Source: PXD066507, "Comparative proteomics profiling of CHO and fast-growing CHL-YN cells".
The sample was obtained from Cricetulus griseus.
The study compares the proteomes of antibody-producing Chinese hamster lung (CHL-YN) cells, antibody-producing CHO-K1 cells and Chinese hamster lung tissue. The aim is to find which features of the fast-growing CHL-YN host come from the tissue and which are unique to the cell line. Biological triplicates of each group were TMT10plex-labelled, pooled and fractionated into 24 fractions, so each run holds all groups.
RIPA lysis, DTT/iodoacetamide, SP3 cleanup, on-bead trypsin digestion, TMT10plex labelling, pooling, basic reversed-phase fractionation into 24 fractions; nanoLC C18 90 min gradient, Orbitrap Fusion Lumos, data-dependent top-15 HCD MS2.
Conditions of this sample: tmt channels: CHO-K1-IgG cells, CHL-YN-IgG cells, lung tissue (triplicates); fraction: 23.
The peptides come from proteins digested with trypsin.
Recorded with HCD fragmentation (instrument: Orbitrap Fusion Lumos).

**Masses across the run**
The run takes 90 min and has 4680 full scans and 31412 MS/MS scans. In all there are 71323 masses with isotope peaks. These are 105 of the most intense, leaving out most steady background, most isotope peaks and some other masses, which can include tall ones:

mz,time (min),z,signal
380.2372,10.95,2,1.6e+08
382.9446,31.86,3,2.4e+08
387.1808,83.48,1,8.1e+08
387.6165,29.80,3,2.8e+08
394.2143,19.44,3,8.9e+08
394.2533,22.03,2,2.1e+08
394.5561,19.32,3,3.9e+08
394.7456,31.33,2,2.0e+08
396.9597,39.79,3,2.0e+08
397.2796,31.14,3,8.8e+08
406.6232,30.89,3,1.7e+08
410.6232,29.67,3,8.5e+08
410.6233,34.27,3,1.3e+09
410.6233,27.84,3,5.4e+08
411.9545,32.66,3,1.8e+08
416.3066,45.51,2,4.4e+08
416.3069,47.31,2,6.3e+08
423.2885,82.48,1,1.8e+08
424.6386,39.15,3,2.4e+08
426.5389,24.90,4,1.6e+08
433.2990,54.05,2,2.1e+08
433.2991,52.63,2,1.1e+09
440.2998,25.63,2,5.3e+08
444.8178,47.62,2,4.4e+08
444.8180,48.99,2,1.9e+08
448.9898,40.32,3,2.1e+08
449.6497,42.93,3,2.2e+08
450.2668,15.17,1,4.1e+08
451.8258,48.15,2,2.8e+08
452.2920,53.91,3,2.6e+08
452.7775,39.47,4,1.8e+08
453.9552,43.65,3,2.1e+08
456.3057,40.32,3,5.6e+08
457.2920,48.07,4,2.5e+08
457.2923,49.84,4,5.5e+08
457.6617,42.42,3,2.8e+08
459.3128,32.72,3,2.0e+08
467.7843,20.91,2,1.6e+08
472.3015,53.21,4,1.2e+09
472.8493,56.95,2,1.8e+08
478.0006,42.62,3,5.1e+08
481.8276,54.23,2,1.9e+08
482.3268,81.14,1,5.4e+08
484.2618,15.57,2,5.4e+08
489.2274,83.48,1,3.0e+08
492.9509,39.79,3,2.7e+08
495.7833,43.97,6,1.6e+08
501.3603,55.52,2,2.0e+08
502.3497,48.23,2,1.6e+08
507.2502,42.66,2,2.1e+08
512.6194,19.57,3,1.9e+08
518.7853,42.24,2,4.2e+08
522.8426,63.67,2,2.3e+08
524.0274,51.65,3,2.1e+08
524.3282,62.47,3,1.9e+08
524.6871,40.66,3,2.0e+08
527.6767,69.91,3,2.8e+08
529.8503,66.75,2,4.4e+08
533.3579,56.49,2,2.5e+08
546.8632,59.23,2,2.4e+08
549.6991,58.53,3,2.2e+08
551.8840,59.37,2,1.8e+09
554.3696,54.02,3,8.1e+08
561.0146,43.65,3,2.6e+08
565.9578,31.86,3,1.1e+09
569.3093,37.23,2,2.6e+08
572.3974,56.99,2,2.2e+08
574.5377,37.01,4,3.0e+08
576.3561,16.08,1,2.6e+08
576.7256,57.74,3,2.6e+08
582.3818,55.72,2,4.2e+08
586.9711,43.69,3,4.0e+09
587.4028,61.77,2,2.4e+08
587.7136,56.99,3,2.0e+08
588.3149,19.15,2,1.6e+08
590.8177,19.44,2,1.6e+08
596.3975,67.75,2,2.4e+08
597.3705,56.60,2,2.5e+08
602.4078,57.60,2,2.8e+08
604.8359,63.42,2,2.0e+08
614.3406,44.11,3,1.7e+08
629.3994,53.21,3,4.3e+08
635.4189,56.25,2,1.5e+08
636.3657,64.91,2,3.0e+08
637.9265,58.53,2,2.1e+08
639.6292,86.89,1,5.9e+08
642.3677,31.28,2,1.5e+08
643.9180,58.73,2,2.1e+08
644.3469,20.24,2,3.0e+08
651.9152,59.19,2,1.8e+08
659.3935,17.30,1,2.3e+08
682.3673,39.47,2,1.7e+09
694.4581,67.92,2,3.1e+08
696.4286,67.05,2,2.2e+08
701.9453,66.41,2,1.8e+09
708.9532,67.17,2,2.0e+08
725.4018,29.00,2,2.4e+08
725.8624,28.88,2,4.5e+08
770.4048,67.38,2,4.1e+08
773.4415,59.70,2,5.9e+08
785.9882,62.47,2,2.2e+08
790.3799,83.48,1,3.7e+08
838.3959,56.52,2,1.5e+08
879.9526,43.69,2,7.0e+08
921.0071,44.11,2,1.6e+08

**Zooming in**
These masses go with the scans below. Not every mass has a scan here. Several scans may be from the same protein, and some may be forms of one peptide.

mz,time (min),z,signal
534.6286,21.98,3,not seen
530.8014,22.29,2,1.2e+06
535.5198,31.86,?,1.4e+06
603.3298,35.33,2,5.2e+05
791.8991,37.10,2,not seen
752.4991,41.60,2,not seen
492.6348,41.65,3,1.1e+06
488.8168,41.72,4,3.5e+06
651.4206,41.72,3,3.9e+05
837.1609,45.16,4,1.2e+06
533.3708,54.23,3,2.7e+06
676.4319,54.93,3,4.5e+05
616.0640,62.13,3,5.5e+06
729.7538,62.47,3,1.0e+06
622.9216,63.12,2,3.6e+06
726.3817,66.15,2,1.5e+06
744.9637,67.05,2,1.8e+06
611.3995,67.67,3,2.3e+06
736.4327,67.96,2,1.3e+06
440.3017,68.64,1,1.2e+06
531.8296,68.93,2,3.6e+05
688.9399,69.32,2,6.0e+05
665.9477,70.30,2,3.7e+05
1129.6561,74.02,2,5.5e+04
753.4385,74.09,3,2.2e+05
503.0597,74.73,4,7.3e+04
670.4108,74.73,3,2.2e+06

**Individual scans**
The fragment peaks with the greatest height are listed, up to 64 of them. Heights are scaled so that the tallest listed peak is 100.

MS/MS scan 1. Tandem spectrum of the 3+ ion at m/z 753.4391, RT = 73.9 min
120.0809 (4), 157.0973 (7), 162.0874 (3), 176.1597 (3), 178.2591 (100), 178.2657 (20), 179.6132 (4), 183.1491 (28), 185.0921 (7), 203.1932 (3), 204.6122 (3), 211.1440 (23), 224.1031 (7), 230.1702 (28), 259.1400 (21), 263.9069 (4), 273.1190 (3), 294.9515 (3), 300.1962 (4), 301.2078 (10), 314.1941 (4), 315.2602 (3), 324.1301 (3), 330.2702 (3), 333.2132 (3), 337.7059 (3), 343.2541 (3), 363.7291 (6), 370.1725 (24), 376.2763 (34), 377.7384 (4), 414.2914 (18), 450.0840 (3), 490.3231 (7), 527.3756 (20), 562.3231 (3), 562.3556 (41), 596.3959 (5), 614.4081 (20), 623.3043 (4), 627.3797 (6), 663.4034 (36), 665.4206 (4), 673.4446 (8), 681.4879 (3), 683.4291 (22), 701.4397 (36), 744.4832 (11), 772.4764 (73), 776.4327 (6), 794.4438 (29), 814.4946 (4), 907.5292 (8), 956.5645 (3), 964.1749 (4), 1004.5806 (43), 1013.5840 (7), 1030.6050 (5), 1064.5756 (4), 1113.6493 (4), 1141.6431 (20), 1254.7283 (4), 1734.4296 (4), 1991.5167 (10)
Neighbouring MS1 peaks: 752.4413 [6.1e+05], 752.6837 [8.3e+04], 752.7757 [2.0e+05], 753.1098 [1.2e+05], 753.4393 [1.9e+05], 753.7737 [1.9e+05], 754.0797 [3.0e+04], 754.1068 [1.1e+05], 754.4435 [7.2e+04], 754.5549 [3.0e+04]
First choice: (+229.16)-ALLSSAPSGQLPLMTWK(+229.16)
Assignment confidence: 99%
Source protein: Speckle targeted PIP5K1A-regulated poly(A) polymerase (Tut1, G3I070)
Peak assignments:
157.0973  internal PS-CO
183.1491  internal LP-CO
185.0921  internal PS
211.1440  internal LP
230.1702  whole tag
273.1190  internal SGQ
301.2078  b1
370.1725  internal PSGQ
376.2763  y1
414.2914  b2
527.3756  b3
562.3556  y2
596.3959  b4-H2O
614.4081  b4
663.4034  y3
673.4446  a5
683.4291  b5-H2O
701.4397  b5
744.4832  a6
772.4764  b6
776.4327  y4-H2O
794.4438  y4
907.5292  y5
956.5645  b8
1004.5806  y6
1013.5840  b9
1113.6493  a10
1141.6431  b10
1254.7283  b11

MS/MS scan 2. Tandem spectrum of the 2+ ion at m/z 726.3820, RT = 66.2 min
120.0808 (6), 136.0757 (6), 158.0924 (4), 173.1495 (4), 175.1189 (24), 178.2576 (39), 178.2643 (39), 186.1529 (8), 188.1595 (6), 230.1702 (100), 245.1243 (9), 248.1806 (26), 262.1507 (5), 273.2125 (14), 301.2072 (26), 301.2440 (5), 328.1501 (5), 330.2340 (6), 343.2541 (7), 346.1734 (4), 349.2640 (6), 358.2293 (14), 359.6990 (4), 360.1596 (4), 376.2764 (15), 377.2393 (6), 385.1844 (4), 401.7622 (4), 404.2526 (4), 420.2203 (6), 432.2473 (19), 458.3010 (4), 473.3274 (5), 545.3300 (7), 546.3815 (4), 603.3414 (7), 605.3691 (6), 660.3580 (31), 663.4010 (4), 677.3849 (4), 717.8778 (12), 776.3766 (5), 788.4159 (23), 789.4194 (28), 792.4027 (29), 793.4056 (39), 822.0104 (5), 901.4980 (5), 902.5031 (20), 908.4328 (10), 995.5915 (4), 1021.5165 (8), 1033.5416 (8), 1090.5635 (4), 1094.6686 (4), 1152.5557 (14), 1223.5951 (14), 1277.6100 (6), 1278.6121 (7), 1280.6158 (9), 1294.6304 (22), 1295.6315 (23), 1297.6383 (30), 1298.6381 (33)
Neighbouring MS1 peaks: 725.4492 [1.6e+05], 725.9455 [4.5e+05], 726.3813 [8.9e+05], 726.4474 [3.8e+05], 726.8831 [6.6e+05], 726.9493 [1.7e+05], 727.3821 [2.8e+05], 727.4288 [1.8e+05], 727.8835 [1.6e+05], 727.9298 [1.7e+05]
First choice: (+229.16)-AMLDQLMGTSR
Assignment confidence: 99%
Source protein: RNA-binding protein Luc7-like (A0A8C2QLP1)
Peak assignments:
158.0924  y1-NH3
175.1189  y1
230.1702  whole tag
245.1243  y2-NH3
262.1507  y2
273.2125  a1
301.2072  b1
346.1734  y3-NH3
360.1596  internal MLD
404.2526  a2
420.2203  y4
432.2473  b2
545.3300  b3
660.3580  b4
788.4159  b5
792.4027  y7
901.4980  b6

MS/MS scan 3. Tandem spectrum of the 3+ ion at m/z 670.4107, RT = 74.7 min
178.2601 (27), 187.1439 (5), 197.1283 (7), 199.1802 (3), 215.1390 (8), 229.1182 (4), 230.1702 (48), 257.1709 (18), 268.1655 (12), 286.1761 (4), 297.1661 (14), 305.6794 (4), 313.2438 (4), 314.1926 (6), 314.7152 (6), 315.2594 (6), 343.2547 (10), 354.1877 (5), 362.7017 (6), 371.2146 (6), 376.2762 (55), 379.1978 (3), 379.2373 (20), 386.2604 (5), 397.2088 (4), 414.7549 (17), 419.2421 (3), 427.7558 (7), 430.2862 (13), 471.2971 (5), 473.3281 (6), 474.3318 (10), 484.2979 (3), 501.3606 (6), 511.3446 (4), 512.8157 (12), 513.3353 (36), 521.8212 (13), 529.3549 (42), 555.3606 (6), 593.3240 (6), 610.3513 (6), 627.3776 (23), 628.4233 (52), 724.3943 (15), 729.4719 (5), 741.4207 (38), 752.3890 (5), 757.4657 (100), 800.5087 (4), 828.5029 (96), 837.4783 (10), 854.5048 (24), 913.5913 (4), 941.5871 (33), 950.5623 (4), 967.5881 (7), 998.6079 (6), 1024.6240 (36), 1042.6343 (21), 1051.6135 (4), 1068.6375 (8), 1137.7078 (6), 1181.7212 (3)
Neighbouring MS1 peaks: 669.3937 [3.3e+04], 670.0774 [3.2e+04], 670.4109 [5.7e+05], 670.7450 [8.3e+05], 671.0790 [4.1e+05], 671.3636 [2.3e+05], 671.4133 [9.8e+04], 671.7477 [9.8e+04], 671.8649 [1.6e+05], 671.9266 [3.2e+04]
First choice: (+229.16)-ISVVEALTLLNNHK(+229.16)
Assignment confidence: 99%
Source protein: NADH dehydrogenase [ubiquinone] 1 alpha subcomplex assembly factor 4 (Ndufaf4, A0A3L7I490)
Peak assignments:
187.1439  internal LT-CO
197.1283  internal LT-H2O
215.1390  internal LT
229.1182  internal VE
230.1702  whole tag
257.1709  y2++
268.1655  internal SVV-H2O
286.1761  internal SVV
305.6794  y3-NH3++
314.1926  y3++
315.2594  a1
343.2547  b1
362.7017  y4-NH3++
371.2146  y4++
376.2762  y1
419.2421  y5-NH3++
427.7558  y5++
430.2862  b2
484.2979  y6++
501.3606  a3
511.3446  b3-H2O
513.3353  y2
529.3549  b3
610.3513  y3-NH3
627.3776  y3
628.4233  b4
724.3943  y4-NH3
729.4719  a5
741.4207  y4
757.4657  b5
800.5087  a6
828.5029  b6
837.4783  y5-NH3
854.5048  y5
913.5913  a7
941.5871  b7
950.5623  y6-NH3
967.5881  y6
1024.6240  b8-H2O
1042.6343  b8
1051.6135  y7-NH3
1068.6375  y7
1137.7078  b9-H2O
1181.7212  y8

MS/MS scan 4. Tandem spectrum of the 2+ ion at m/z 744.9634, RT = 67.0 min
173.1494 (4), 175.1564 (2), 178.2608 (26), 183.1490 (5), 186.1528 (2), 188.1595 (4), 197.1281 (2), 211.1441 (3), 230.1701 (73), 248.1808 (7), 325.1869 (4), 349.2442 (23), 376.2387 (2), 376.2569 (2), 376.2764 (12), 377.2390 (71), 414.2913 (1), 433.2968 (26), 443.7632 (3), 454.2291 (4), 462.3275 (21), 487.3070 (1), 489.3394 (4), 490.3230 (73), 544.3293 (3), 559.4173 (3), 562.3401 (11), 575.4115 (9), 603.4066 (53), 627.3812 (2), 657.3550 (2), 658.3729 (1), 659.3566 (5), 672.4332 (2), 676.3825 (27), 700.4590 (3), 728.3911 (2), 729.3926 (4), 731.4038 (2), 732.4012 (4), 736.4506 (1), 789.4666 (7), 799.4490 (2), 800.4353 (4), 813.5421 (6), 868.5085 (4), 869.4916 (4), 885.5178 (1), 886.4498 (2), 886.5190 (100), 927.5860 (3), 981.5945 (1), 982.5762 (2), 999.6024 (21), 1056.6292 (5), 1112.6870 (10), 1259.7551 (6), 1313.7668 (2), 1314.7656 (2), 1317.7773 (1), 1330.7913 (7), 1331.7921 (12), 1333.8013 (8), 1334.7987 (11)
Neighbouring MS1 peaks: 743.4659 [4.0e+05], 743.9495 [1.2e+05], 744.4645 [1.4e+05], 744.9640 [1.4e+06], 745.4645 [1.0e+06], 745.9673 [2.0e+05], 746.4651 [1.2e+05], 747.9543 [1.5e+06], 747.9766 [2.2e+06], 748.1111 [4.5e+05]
First choice: (+229.16)-FILPINEGK(+229.16)
Assignment confidence: 99%
Source protein: Ribosome maturation protein SBDS (Sbds, A0A061I714)
Peak assignments:
183.1490  internal LP-CO
211.1441  internal LP
230.1701  whole tag
325.1869  internal PIN
349.2442  a1
376.2764  y1
377.2390  b1
433.2968  y2
443.7632  y6++
454.2291  internal PINE
462.3275  a2
490.3230  b2
544.3293  y3-H2O
562.3401  y3
575.4115  a3
603.4066  b3
658.3729  y4-H2O
659.3566  y4-NH3
676.3825  y4
700.4590  b4
736.4506  precursor-NH3++
789.4666  y5
813.5421  b5
868.5085  y6-H2O
869.4916  y6-NH3
886.5190  y6
927.5860  b6
981.5945  y7-H2O
982.5762  y7-NH3
999.6024  y7
1056.6292  b7
1112.6870  y8

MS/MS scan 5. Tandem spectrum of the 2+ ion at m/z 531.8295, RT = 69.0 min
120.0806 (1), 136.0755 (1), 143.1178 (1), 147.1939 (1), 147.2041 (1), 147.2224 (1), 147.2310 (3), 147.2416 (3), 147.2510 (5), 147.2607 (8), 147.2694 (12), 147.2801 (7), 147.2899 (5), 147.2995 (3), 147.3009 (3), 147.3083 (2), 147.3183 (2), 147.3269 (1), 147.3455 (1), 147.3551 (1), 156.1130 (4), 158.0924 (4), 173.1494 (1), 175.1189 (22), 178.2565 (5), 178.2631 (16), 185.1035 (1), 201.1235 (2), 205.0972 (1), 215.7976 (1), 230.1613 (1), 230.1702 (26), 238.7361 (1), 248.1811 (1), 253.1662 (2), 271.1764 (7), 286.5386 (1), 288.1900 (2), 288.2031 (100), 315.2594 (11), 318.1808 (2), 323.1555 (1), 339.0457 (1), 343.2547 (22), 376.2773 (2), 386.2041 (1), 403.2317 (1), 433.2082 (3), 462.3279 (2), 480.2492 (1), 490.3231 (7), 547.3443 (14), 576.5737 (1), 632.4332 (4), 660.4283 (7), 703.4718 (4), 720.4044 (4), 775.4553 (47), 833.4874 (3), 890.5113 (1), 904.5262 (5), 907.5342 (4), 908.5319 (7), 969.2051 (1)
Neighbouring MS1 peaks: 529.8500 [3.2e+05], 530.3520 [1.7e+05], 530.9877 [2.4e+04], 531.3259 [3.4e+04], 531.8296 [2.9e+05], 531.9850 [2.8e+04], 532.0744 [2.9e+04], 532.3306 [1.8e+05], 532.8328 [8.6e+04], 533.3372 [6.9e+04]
First choice: (+229.16)-LFGLDIR
Assignment confidence: 98%
Source protein: Mitochondrial amidoxime reducing component 2 (Mtarc2, A0A3L7HI52)
Peak assignments:
120.0806  immonium F
158.0924  y1-NH3
175.1189  y1
205.0972  internal FG
230.1702  whole tag
271.1764  y2-NH3
288.2031  y2
315.2594  a1
318.1808  internal FGL
343.2547  b1
386.2041  y3-NH3
403.2317  y3
433.2082  internal FGLD
462.3279  a2
490.3231  b2
547.3443  b3
632.4332  a4
660.4283  b4
720.4044  y6
775.4553  b5

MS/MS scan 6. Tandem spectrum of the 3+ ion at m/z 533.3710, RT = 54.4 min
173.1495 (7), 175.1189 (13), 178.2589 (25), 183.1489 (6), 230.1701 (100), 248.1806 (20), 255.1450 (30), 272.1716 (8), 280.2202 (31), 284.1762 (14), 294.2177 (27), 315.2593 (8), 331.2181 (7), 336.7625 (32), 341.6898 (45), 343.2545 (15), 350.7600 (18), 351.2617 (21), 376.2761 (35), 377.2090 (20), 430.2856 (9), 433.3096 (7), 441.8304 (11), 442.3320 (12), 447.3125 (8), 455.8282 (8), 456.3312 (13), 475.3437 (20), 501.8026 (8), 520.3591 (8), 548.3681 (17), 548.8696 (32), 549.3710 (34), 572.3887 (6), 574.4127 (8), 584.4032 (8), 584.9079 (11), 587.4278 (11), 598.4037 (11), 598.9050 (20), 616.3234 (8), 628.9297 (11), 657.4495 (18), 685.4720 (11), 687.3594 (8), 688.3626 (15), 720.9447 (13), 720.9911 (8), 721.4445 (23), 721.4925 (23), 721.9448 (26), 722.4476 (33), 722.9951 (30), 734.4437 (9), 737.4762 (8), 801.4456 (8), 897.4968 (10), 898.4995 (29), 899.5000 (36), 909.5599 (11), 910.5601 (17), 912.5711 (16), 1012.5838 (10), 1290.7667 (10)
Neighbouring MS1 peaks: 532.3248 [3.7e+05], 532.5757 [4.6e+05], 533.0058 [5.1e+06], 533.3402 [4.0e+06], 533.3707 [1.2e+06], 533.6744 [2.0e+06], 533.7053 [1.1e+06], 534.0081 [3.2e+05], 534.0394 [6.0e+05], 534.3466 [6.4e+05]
First choice: (+229.16)-LLGAK(+229.16)PLAK(+229.16)
Assignment confidence: 90%
Source protein: procollagen galactosyltransferase (I79_005133, G3H4D2)
Peak assignments:
230.1701  whole tag
315.2593  a1
343.2545  b1
376.2761  y1
430.2856  y2-NH3
447.3125  y2
584.4032  b4
657.4495  y4

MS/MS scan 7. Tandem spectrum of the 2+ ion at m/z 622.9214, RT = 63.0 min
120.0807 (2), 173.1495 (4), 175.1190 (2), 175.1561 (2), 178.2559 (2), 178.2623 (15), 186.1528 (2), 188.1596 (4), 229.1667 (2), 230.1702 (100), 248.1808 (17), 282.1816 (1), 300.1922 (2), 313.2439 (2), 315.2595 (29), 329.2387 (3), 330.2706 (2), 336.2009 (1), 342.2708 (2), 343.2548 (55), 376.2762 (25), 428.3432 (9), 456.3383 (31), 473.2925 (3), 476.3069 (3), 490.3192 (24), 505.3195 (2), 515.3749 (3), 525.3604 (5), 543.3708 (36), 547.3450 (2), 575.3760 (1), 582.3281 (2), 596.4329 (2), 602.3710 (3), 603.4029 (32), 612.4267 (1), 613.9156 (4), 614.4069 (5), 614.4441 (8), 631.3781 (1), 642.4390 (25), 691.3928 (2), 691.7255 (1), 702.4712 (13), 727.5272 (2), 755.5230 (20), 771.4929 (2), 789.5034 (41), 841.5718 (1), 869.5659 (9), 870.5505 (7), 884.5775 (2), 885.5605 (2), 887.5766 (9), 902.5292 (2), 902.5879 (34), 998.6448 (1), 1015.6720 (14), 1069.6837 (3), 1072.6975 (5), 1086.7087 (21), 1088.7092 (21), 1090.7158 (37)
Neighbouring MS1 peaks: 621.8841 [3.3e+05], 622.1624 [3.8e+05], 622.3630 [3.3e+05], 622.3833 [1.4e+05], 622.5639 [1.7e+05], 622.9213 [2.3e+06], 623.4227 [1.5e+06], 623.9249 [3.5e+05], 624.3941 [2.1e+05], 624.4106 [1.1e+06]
First choice: (+229.16)-LISVLNK(+229.16)
Assignment confidence: 99%
Source protein: HBS1-like protein (Hbs1l, A0A8C2N341)
Peak assignments:
230.1702  whole tag
282.1816  internal ISV-H2O
300.1922  internal ISV
315.2595  a1
343.2548  b1
376.2762  y1
428.3432  a2
456.3383  b2
473.2925  y2-NH3
490.3192  y2
515.3749  a3
525.3604  b3-H2O
543.3708  b3
603.4029  y3
613.9156  precursor-H2O++
614.4069  precursor-NH3++
614.4441  a4
642.4390  b4
702.4712  y4
727.5272  a5
755.5230  b5
771.4929  y5-H2O
789.5034  y5
841.5718  a6
869.5659  b6
884.5775  y6-H2O
885.5605  y6-NH3
902.5879  y6

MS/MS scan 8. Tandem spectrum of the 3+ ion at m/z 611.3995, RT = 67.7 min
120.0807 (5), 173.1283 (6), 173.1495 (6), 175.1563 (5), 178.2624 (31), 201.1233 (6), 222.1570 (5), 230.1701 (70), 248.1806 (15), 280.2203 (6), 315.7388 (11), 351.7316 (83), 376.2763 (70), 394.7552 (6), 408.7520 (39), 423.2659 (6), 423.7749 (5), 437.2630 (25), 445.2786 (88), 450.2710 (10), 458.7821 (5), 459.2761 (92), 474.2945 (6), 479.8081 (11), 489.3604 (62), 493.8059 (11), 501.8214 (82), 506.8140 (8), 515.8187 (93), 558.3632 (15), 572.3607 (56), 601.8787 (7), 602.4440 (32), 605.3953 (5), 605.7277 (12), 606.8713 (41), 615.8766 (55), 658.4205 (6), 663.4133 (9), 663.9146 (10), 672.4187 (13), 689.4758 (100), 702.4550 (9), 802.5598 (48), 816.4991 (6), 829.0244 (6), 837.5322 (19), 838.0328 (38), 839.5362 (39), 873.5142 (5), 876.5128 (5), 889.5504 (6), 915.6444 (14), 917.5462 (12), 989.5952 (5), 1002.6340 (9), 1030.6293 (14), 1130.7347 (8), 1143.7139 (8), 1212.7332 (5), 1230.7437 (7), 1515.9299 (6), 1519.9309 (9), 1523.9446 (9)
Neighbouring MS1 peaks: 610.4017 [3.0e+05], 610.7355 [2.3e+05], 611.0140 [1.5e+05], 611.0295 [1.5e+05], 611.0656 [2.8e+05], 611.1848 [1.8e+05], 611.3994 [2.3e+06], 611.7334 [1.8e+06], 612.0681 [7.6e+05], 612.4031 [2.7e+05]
First choice: (+229.16)-K(+229.16)DNTLLSLLK(+229.16)
Assignment confidence: 99%
Source protein: NADH dehydrogenase [ubiquinone] 1 alpha subcomplex assembly factor 4 (Ndufaf4, A0A3L7I490)
Peak assignments:
173.1283  internal LS-CO
201.1233  internal LS
230.1701  whole tag
351.7316  b2++
376.2763  y1
408.7520  b3++
450.2710  b4-H2O++
459.2761  b4++
489.3604  y2
506.8140  b5-H2O++
515.8187  b5++
572.3607  b6++
602.4440  y3
605.3953  precursor-H2O+++
605.7277  precursor-NH3+++
606.8713  b7-H2O++
615.8766  b7++
663.4133  b8-H2O++
663.9146  b8-H2O++ isotope
672.4187  b8++
689.4758  y4
702.4550  b2
802.5598  y5
816.4991  b3
889.5504  a4
915.6444  y6
917.5462  b4
1002.6340  a5
1030.6293  b5
1130.7347  y8
1143.7139  b6
1212.7332  b7-H2O
1230.7437  b7

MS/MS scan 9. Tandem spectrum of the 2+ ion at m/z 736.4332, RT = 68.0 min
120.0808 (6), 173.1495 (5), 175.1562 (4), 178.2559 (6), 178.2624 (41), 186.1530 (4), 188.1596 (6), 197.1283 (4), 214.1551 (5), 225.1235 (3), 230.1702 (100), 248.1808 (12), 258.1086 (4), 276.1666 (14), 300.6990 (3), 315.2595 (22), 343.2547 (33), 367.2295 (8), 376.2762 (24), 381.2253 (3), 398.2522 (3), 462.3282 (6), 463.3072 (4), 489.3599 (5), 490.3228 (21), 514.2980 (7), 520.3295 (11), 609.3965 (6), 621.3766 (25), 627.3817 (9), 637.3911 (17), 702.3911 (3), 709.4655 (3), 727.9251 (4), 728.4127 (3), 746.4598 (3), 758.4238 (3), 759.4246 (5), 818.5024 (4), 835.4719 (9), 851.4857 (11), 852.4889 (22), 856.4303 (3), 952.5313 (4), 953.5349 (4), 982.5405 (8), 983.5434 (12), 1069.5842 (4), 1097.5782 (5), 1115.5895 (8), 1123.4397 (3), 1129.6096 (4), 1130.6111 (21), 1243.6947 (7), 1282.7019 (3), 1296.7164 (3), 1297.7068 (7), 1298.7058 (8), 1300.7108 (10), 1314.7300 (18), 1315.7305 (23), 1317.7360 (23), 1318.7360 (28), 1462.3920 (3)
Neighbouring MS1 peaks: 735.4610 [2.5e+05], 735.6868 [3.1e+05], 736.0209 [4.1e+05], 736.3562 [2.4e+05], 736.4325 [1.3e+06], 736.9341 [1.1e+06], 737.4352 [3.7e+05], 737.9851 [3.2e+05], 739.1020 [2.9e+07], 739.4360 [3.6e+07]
First choice: (+229.16)-LFFVDTGSK(+229.16)
Assignment confidence: 99%
Source protein: Ribosome biogenesis protein NOP53 (A0A8C2MJ92)
Peak assignments:
120.0808  immonium F
230.1702  whole tag
315.2595  a1
343.2547  b1
376.2762  y1
462.3282  a2
463.3072  y2
490.3228  b2
520.3295  y3
609.3965  a3
621.3766  y4
637.3911  b3
727.9251  precursor-NH3++
835.4719  y6
851.4857  b5
952.5313  b6
953.5349  b6 isotope
982.5405  y7
1129.6096  y8

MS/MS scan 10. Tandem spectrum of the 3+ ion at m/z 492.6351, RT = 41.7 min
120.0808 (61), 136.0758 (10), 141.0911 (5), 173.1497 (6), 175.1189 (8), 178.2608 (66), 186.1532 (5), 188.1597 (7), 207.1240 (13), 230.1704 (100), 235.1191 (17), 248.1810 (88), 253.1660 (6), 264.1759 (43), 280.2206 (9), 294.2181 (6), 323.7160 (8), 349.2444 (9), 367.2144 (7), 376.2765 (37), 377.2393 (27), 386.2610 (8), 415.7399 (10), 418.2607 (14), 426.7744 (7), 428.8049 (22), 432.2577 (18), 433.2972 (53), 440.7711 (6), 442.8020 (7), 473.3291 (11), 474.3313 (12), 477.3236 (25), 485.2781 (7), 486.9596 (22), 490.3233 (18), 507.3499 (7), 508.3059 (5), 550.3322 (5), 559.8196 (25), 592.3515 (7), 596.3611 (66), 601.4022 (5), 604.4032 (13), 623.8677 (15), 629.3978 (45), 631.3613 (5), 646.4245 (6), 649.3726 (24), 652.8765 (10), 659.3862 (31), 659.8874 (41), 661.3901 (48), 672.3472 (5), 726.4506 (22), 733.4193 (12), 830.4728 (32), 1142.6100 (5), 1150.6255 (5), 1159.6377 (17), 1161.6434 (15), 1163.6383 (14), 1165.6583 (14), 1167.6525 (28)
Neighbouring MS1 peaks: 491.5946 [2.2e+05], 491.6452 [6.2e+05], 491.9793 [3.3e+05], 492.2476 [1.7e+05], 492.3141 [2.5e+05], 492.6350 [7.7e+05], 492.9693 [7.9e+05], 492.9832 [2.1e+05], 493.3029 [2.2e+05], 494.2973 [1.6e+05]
First choice: (+229.16)-FLRPHYGK(+229.16)
Assignment confidence: 99%
Source protein: 26S proteasome non-ATPase regulatory subunit 2 (Psmd2, A0A061IBI6)
Peak assignments:
120.0808  immonium F
136.0758  immonium Y
230.1704  whole tag
323.7160  b3++
349.2444  a1
367.2144  y4++
376.2765  y1
377.2393  b1
415.7399  y5++
432.2577  b5-NH3++
433.2972  y2
440.7711  b5++
485.2781  y6-NH3++
486.9596  precursor-NH3+++
490.3233  b2
550.3322  y7++
596.3611  y3
629.3978  b3-NH3
646.4245  b3
726.4506  b4-NH3
733.4193  y4
830.4728  y5

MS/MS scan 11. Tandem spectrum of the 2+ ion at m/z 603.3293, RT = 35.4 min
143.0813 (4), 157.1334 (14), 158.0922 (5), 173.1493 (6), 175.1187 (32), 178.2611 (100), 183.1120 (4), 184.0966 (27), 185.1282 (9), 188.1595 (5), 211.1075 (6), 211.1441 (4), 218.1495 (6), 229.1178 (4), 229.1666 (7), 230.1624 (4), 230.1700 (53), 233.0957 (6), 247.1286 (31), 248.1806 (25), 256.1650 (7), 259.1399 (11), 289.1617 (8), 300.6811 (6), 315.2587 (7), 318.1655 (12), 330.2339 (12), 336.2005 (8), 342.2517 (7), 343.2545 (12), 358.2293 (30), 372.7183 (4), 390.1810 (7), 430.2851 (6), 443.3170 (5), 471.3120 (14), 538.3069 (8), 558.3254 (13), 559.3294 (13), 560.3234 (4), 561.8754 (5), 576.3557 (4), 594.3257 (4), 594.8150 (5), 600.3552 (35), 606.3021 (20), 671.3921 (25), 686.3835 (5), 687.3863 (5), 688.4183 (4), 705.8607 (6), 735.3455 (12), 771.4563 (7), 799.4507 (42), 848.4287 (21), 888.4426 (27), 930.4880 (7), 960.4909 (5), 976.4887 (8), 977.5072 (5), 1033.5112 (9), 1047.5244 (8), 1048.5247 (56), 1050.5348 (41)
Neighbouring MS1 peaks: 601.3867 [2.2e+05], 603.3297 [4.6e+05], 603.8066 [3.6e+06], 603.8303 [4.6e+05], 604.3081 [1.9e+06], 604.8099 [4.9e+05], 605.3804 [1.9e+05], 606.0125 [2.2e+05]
First choice: (+229.16)-QIEAQMTR
Assignment confidence: 99%
Source protein: Poly [ADP-ribose] polymerase (Parp4, A0A9J7J800)
Peak assignments:
158.0922  y1-NH3
175.1187  y1
230.1700  whole tag
259.1399  y2-NH3
330.2339  a1
358.2293  b1
390.1810  y3-NH3
443.3170  a2
471.3120  b2
594.3257  precursor-H2O++
594.8150  precursor-NH3++
600.3552  b3
606.3021  y5
671.3921  b4
735.3455  y6
771.4563  a5
799.4507  b5
848.4287  y7
930.4880  b6

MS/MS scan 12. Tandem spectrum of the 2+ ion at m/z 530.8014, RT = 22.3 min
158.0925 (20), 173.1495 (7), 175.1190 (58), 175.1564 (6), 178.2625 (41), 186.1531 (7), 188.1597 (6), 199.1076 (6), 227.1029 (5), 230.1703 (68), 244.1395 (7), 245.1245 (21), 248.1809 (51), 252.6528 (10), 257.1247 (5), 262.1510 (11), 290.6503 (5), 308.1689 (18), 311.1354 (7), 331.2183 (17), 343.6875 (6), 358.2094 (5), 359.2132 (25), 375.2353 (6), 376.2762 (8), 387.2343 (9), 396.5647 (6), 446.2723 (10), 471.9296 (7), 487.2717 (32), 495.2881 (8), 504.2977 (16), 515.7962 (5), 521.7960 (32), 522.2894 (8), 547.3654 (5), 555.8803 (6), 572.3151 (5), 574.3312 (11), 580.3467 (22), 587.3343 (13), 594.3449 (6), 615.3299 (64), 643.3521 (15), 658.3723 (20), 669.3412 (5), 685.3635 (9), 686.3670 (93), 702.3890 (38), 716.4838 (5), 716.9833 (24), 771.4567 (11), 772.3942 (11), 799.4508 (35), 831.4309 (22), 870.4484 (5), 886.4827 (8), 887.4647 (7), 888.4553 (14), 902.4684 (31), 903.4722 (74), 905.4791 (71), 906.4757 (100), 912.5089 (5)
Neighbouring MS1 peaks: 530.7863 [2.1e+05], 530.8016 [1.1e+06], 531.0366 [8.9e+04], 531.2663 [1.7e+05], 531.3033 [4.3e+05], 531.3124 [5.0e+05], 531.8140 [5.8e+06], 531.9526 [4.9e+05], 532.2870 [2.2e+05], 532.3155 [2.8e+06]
First choice: (+229.16)-EQQALSR
Assignment confidence: 99%
Source protein: procollagen galactosyltransferase (I79_005133, G3H4D2)
Peak assignments:
158.0925  y1-NH3
175.1190  y1
230.1703  whole tag
244.1395  y2-H2O
245.1245  y2-NH3
257.1247  internal QQ
262.1510  y2
331.2183  a1
358.2094  y3-NH3
359.2132  b1
375.2353  y3
446.2723  y4
487.2717  b2
521.7960  precursor-H2O++
522.2894  precursor-NH3++
574.3312  y5
587.3343  a3
615.3299  b3
658.3723  a4
669.3412  b4-NH3
685.3635  y6-NH3
686.3670  b4
702.3890  y6
771.4567  a5
799.4508  b5
886.4827  b6

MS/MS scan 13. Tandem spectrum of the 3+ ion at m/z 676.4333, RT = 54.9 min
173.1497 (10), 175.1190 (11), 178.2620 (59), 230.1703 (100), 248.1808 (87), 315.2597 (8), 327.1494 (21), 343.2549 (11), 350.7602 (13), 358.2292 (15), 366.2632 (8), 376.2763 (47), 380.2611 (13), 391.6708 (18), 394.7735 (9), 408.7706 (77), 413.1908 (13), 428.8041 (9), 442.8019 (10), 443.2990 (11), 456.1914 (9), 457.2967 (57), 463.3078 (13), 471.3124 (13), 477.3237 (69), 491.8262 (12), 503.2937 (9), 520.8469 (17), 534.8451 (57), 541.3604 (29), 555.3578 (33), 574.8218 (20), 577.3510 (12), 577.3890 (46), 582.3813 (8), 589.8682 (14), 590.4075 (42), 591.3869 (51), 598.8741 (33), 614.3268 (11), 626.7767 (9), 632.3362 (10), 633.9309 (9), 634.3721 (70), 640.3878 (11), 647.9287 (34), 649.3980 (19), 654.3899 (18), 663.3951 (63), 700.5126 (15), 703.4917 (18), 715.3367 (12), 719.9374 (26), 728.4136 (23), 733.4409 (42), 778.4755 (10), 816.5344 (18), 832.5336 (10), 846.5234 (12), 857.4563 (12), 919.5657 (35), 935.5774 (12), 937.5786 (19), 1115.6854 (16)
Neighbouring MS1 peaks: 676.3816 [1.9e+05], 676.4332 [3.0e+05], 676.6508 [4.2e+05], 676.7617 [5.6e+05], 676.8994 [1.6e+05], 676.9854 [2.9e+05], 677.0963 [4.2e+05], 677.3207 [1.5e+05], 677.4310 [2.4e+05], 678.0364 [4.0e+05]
First choice: (+229.16)-IK(+229.16)PSPSLLVGNSK(+229.16)
Assignment confidence: 99%
Source protein: ATPase family AAA domain-containing protein 5 (Atad5, A0A9J7JPH8)
Peak assignments:
230.1703  whole tag
315.2597  a1
343.2549  b1
350.7602  b2++
376.2763  y1
442.8019  b4++
443.2990  b4++ isotope
463.3078  y2
534.8451  b6++
577.3510  y3
582.3813  b7-H2O++
591.3869  b7++
634.3721  y4
647.9287  b8++
700.5126  b2
733.4409  y5
846.5234  y6

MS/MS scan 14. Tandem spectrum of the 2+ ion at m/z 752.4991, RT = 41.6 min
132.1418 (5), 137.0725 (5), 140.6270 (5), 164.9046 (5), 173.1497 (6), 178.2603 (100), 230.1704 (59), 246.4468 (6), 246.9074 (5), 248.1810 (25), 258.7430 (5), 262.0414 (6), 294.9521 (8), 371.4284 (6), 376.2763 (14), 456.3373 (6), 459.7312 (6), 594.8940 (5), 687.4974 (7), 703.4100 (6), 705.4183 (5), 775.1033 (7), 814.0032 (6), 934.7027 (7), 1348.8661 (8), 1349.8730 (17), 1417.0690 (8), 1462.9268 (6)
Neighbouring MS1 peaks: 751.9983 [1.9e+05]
First choice: none found

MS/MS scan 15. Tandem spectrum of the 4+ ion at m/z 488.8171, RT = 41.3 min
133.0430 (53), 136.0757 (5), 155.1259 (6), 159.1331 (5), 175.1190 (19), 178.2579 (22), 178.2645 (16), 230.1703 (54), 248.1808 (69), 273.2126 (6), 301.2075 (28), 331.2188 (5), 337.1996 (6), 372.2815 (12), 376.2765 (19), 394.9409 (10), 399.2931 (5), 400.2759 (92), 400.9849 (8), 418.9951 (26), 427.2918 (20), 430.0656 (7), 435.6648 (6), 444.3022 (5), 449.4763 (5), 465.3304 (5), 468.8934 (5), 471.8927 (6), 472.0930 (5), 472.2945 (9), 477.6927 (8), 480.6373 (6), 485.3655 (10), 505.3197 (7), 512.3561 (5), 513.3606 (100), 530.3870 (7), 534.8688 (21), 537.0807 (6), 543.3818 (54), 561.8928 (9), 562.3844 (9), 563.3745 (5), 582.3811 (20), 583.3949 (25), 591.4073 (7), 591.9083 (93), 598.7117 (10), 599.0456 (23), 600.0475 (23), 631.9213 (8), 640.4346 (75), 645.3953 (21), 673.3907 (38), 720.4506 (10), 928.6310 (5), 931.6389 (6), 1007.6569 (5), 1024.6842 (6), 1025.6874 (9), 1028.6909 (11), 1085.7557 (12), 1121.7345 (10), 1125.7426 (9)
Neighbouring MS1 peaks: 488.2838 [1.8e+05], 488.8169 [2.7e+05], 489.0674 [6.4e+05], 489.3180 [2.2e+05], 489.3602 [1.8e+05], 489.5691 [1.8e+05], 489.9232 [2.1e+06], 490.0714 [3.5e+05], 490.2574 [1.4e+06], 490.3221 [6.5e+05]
First choice: (+229.16)-AVLC(+57.02)PPPVK(+229.16)K(+229.16)R
Assignment confidence: 99%
Source protein: small monomeric GTPase (Rac1, A0A8C2M6L2)
Peak assignments:
133.0430  immonium C(cam)
175.1190  y1
230.1703  whole tag
273.2126  a1
301.2075  b1
372.2815  a2
394.9409  y6+++
400.2759  b2
427.2918  y7+++
480.6373  y8+++
485.3655  a3
513.3606  b3
534.8688  y5-NH3++
543.3818  y5++
583.3949  y6-NH3++
591.9083  y6++
631.9213  y7-NH3++
640.4346  y7++
645.3953  a4
673.3907  b4
720.4506  y8++
1085.7557  y5

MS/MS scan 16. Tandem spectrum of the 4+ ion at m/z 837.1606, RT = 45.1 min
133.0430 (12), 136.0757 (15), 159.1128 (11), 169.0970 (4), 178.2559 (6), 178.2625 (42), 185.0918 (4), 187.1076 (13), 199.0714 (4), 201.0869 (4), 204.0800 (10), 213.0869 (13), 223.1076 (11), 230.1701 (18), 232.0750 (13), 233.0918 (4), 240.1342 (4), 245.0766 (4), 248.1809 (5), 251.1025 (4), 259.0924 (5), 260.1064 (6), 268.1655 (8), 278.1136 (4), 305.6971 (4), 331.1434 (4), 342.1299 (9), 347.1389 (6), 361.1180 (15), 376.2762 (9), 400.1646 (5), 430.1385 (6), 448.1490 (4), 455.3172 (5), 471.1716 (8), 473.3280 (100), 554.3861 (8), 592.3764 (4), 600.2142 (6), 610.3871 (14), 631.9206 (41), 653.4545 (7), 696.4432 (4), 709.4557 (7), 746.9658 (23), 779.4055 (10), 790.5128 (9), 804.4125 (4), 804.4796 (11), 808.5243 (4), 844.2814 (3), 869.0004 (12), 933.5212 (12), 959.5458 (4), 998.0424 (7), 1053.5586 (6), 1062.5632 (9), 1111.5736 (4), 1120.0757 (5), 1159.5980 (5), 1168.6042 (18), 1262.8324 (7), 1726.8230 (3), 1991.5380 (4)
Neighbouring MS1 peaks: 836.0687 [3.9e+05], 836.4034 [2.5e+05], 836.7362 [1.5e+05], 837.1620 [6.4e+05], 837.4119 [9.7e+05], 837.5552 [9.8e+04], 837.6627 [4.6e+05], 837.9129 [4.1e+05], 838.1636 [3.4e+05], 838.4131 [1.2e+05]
First choice: VSVC(+57.02)AESYNPDEEEEDTEPK(+229.16)VVHPK(+229.16)
Assignment confidence: 99%
Source protein: cAMP-dependent protein kinase type II-alpha regulatory subunit (H671_4g13289, A0A061I570)
Peak assignments:
133.0430  immonium C(cam)
136.0757  immonium Y
159.1128  a2
169.0970  b2-H2O
185.0918  internal PD-CO
187.1076  b2
201.0869  internal AE
204.0800  internal C(+57.02)A-CO
213.0869  internal PD
223.1076  internal SY-CO
230.1701  whole tag
232.0750  internal C(+57.02)A
233.0918  internal SY-H2O
245.0766  internal DE
251.1025  internal SY
259.0924  internal EE
260.1064  internal VC(+57.02)
268.1655  b3-H2O
278.1136  internal YN
305.6971  y3++
331.1434  internal VC(+57.02)A
342.1299  internal PDE
347.1389  internal SVC(+57.02)
361.1180  internal C(+57.02)AE
376.2762  y1
448.1490  internal C(+57.02)AES
455.3172  y2-H2O
471.1716  internal PDEE
473.3280  y2
554.3861  internal PK(+229.16)V
592.3764  y3-H2O
600.2142  internal PDEEE
610.3871  y3
631.9206  y7++
653.4545  internal PK(+229.16)VV
696.4432  y8++
709.4557  y4
746.9658  y9++
779.4055  y16+++
790.5128  internal PK(+229.16)VVH
804.4796  y10++
808.5243  y5
869.0004  y11++
933.5212  y12++
998.0424  y13++
1053.5586  y14-H2O++
1062.5632  y14++
1111.5736  y15-NH3++
1120.0757  y15++
1159.5980  y16-H2O++
1168.6042  y16++
1262.8324  y7

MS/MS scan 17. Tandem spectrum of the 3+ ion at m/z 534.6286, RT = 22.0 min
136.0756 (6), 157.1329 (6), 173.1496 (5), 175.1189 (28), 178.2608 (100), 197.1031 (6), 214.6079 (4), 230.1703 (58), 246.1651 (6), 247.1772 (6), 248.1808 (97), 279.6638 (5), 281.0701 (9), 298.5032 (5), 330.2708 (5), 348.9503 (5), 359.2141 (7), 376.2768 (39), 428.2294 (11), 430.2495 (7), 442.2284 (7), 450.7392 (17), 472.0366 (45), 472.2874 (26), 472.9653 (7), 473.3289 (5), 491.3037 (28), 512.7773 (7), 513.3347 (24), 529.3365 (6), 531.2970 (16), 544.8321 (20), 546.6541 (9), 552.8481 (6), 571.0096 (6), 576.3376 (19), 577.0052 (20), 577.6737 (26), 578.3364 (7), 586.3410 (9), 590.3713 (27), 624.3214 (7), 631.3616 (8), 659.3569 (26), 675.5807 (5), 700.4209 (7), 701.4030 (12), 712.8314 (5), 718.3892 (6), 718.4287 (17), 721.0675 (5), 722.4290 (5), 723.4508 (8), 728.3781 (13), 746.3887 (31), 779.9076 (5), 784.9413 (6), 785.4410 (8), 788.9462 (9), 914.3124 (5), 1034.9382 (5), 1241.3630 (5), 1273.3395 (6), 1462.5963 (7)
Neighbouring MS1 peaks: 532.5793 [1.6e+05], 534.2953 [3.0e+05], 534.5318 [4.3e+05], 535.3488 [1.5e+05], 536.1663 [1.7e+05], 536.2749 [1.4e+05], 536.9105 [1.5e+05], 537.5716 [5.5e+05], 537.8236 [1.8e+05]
First choice: (+229.16)-EATQSHQVDK(+229.16) with an M+1 precursor
Assignment confidence: 99%
Source protein: ATPase family AAA domain-containing protein 5 (Atad5, A0A9J7JPH8)
Peak assignments:
230.1703  whole tag
359.2141  b1
376.2768  y1
430.2495  b2
442.2284  b6++
491.3037  y2
531.2970  b3
590.3713  y3
631.3616  a4
659.3569  b4
700.4209  y4-H2O
701.4030  y4-NH3
718.3892  a5
718.4287  y4
728.3781  b5-H2O
746.3887  b5

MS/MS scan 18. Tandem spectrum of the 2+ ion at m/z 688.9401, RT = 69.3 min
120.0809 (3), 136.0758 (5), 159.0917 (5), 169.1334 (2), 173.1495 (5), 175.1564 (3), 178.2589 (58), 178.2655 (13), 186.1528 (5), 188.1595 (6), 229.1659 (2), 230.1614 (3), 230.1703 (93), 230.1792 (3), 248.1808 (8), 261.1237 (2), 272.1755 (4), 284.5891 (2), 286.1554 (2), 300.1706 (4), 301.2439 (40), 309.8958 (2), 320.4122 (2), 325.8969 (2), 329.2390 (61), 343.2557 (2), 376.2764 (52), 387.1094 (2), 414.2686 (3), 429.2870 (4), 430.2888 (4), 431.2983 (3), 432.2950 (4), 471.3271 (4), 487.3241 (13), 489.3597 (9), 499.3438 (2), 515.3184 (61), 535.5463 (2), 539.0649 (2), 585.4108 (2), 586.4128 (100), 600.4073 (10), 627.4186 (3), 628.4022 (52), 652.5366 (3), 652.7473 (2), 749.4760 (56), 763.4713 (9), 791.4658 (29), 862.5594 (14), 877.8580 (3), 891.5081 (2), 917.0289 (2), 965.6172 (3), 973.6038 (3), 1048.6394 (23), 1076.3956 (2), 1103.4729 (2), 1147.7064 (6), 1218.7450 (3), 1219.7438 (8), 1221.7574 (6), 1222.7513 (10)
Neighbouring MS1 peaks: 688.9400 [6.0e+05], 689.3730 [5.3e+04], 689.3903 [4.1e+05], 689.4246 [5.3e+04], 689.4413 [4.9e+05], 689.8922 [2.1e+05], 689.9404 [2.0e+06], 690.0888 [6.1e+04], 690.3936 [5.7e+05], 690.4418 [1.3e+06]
First choice: (+229.16)-VWIYPIK(+229.16)
Assignment confidence: 99%
Source protein: Mitochondrial amidoxime reducing component 2 (Mtarc2, A0A3L7HI52)
Peak assignments:
136.0758  immonium Y
159.0917  immonium W
230.1703  whole tag
261.1237  internal YP
272.1755  internal WI-CO
300.1706  internal WI
301.2439  a1
329.2390  b1
376.2764  y1
487.3241  a2
489.3597  y2
515.3184  b2
586.4128  y3
600.4073  a3
628.4022  b3
749.4760  y4
763.4713  a4
791.4658  b4
862.5594  y5
1048.6394  y6

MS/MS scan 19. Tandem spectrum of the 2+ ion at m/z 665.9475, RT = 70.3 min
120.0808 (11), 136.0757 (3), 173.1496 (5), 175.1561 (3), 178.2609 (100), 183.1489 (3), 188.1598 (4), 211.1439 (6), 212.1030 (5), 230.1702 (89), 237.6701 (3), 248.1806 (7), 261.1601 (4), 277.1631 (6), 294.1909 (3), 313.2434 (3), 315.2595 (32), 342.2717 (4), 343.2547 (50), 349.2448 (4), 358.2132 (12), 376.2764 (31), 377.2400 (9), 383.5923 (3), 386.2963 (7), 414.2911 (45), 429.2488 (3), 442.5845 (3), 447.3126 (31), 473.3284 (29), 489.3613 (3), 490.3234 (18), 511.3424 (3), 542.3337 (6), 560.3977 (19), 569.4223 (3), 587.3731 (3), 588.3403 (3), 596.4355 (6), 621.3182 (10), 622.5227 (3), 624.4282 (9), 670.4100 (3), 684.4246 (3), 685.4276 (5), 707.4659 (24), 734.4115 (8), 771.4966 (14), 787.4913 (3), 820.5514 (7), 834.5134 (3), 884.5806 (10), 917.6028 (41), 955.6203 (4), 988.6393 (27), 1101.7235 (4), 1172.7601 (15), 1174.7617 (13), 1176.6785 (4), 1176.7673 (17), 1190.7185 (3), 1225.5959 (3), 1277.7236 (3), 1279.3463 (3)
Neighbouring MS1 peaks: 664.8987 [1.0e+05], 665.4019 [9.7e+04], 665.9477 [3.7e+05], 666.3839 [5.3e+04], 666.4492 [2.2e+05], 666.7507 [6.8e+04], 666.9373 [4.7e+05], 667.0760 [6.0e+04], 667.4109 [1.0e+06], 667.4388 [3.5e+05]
First choice: (+229.16)-IAPLFLAK(+229.16)
Assignment confidence: 99%
Source protein: ATPase family AAA domain-containing protein 5 (Atad5, A0A9J7JPH8)
Peak assignments:
120.0808  immonium F
183.1489  internal PL-CO
211.1439  internal PL
230.1702  whole tag
261.1601  internal LF
315.2595  a1
343.2547  b1
358.2132  internal PLF
376.2764  y1
386.2963  a2
414.2911  b2
429.2488  internal APLF
447.3126  y2
511.3424  b3
542.3337  internal PLFLA
560.3977  y3
596.4355  a4
624.4282  b4
707.4659  y4
771.4966  b5
820.5514  y5
884.5806  b6
917.6028  y6
955.6203  b7
988.6393  y7

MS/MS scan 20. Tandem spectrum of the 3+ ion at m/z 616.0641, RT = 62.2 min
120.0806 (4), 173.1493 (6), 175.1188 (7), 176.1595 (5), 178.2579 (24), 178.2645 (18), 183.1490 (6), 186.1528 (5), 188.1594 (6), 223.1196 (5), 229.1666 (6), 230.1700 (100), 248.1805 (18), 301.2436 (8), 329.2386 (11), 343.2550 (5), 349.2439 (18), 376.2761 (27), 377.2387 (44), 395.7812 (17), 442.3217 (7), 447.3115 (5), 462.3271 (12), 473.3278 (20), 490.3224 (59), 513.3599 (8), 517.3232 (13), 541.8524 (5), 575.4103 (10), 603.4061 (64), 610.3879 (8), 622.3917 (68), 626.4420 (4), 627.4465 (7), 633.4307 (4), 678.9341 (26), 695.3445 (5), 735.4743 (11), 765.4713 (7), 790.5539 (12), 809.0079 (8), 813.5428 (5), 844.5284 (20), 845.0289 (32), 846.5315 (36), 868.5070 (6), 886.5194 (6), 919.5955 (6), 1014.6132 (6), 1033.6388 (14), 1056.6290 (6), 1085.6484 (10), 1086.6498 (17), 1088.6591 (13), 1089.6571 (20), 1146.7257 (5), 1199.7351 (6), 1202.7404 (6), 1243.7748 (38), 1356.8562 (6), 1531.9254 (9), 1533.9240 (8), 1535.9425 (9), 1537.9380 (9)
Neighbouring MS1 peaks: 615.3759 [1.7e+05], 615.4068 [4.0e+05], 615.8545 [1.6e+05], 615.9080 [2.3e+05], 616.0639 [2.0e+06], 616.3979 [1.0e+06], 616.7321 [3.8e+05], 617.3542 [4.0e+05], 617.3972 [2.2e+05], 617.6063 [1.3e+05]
Compared with scan 4, this peptide measures about 357.26 Da heavier. The peaks in common include scan 4's b1, b2, b3, b5, b7 and y1. Moved by the same mass: that scan's y2 to 790.5539 (y3 here), y3 to 919.5955 (y4 here), y4 to 1033.6388 (y5 here), y5 to 1146.7257 (y6 here), y6 to 1243.7748 (y7 here).
First choice: (+229.16)-FILPINEGK(+229.16)K(+229.16)
Assignment confidence: 99%
Source protein: Ribosome maturation protein SBDS (Sbds, A0A061I714)
Peak assignments:
120.0806  immonium F
230.1700  whole tag
349.2439  a1
376.2761  y1
377.2387  b1
395.7812  y3++
462.3271  a2
490.3224  b2
517.3232  y5++
575.4103  a3
603.4061  b3
610.3879  precursor-NH3+++
622.3917  y7++
678.9341  y8++
735.4743  y9++
790.5539  y3
813.5428  b5
868.5070  internal PINEGK(+229.16)
919.5955  y4
1033.6388  y5
1056.6290  b7
1146.7257  y6
1243.7748  y7
1356.8562  y8

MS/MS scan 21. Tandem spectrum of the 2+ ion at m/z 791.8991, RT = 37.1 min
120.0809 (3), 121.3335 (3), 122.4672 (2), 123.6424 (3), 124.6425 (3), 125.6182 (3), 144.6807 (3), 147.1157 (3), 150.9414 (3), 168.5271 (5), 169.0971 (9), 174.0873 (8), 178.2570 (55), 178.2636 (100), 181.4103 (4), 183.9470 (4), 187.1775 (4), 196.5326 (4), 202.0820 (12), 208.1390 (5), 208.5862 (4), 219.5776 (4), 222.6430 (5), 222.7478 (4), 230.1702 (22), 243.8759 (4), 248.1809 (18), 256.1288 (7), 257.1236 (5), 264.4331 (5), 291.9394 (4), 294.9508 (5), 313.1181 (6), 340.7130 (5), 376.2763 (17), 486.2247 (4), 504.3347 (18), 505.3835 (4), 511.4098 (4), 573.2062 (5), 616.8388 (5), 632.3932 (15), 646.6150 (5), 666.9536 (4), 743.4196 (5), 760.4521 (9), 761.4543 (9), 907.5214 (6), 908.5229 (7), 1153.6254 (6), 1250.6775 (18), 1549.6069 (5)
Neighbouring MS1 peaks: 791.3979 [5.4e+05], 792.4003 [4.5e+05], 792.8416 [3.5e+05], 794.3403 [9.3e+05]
First choice: no peptide assigned

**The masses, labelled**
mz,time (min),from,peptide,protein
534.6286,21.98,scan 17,(+229.16)-EATQSHQVDK(+229.16) with an M+1 precursor,Atad5
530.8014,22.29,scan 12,(+229.16)-EQQALSR,procollagen galactosyltransferase (G3H4D2)
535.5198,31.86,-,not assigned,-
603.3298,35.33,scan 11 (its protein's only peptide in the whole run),(+229.16)-QIEAQMTR,Parp4 (rests on one peptide)
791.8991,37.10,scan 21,not assigned,-
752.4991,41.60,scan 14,not assigned,-
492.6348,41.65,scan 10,(+229.16)-FLRPHYGK(+229.16),Psmd2
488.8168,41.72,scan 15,(+229.16)-AVLC(+57.02)PPPVK(+229.16)K(+229.16)R,Rac1
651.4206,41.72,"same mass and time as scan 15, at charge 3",(+229.16)-AVLC(+57.02)PPPVK(+229.16)K(+229.16)R,Rac1
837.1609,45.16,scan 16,VSVC(+57.02)AESYNPDEEEEDTEPK(+229.16)VVHPK(+229.16),cAMP-dependent protein kinase type II-alpha regulatory subunit (A0A061I570)
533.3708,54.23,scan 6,(+229.16)-LLGAK(+229.16)PLAK(+229.16),procollagen galactosyltransferase (G3H4D2)
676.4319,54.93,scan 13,(+229.16)-IK(+229.16)PSPSLLVGNSK(+229.16),Atad5
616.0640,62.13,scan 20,(+229.16)-FILPINEGK(+229.16)K(+229.16),Sbds
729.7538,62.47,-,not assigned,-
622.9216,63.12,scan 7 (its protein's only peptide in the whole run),(+229.16)-LISVLNK(+229.16),Hbs1l (rests on one peptide)
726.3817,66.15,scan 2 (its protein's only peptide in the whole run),(+229.16)-AMLDQLMGTSR,RNA-binding protein Luc7-like (A0A8C2QLP1) (rests on one peptide)
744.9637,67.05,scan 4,(+229.16)-FILPINEGK(+229.16),Sbds
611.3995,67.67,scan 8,(+229.16)-K(+229.16)DNTLLSLLK(+229.16),Ndufaf4
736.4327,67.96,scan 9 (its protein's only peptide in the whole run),(+229.16)-LFFVDTGSK(+229.16),Ribosome biogenesis protein NOP53 (A0A8C2MJ92) (rests on one peptide)
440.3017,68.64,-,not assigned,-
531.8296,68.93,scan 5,(+229.16)-LFGLDIR,Mtarc2
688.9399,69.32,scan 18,(+229.16)-VWIYPIK(+229.16),Mtarc2
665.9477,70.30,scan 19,(+229.16)-IAPLFLAK(+229.16),Atad5
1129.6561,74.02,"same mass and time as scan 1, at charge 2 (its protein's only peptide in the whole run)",(+229.16)-ALLSSAPSGQLPLMTWK(+229.16),Tut1 (rests on one peptide)
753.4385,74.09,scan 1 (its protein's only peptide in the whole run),(+229.16)-ALLSSAPSGQLPLMTWK(+229.16),Tut1 (rests on one peptide)
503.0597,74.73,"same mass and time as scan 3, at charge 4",(+229.16)-ISVVEALTLLNNHK(+229.16),Ndufaf4
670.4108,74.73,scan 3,(+229.16)-ISVVEALTLLNNHK(+229.16),Ndufaf4

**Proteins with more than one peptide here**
- Scans 3 and 8: 2 peptides of NADH dehydrogenase [ubiquinone] 1 alpha subcomplex assembly factor 4 (Ndufaf4, A0A3L7I490). These scans cover residues 57-66 and 113-126 of its 174 residues.
- Scans 4 and 20: 2 peptides of Ribosome maturation protein SBDS (Sbds, A0A061I714). These scans cover residues 176-185 of its 250 residues.
- Scans 5 and 18: 2 peptides of Mitochondrial amidoxime reducing component 2 (Mtarc2, A0A3L7HI52). These scans cover residues 60-66 and 150-156 of its 338 residues.
- Scans 6 and 12: 2 peptides of procollagen galactosyltransferase (I79_005133, G3H4D2). These scans cover residues 835-843 and 922-928 of its 948 residues.
- Scans 13, 17 and 19: 3 peptides of ATPase family AAA domain-containing protein 5 (Atad5, A0A9J7JPH8). These scans cover residues 84-96, 789-796 and 1168-1177 of its 1837 residues.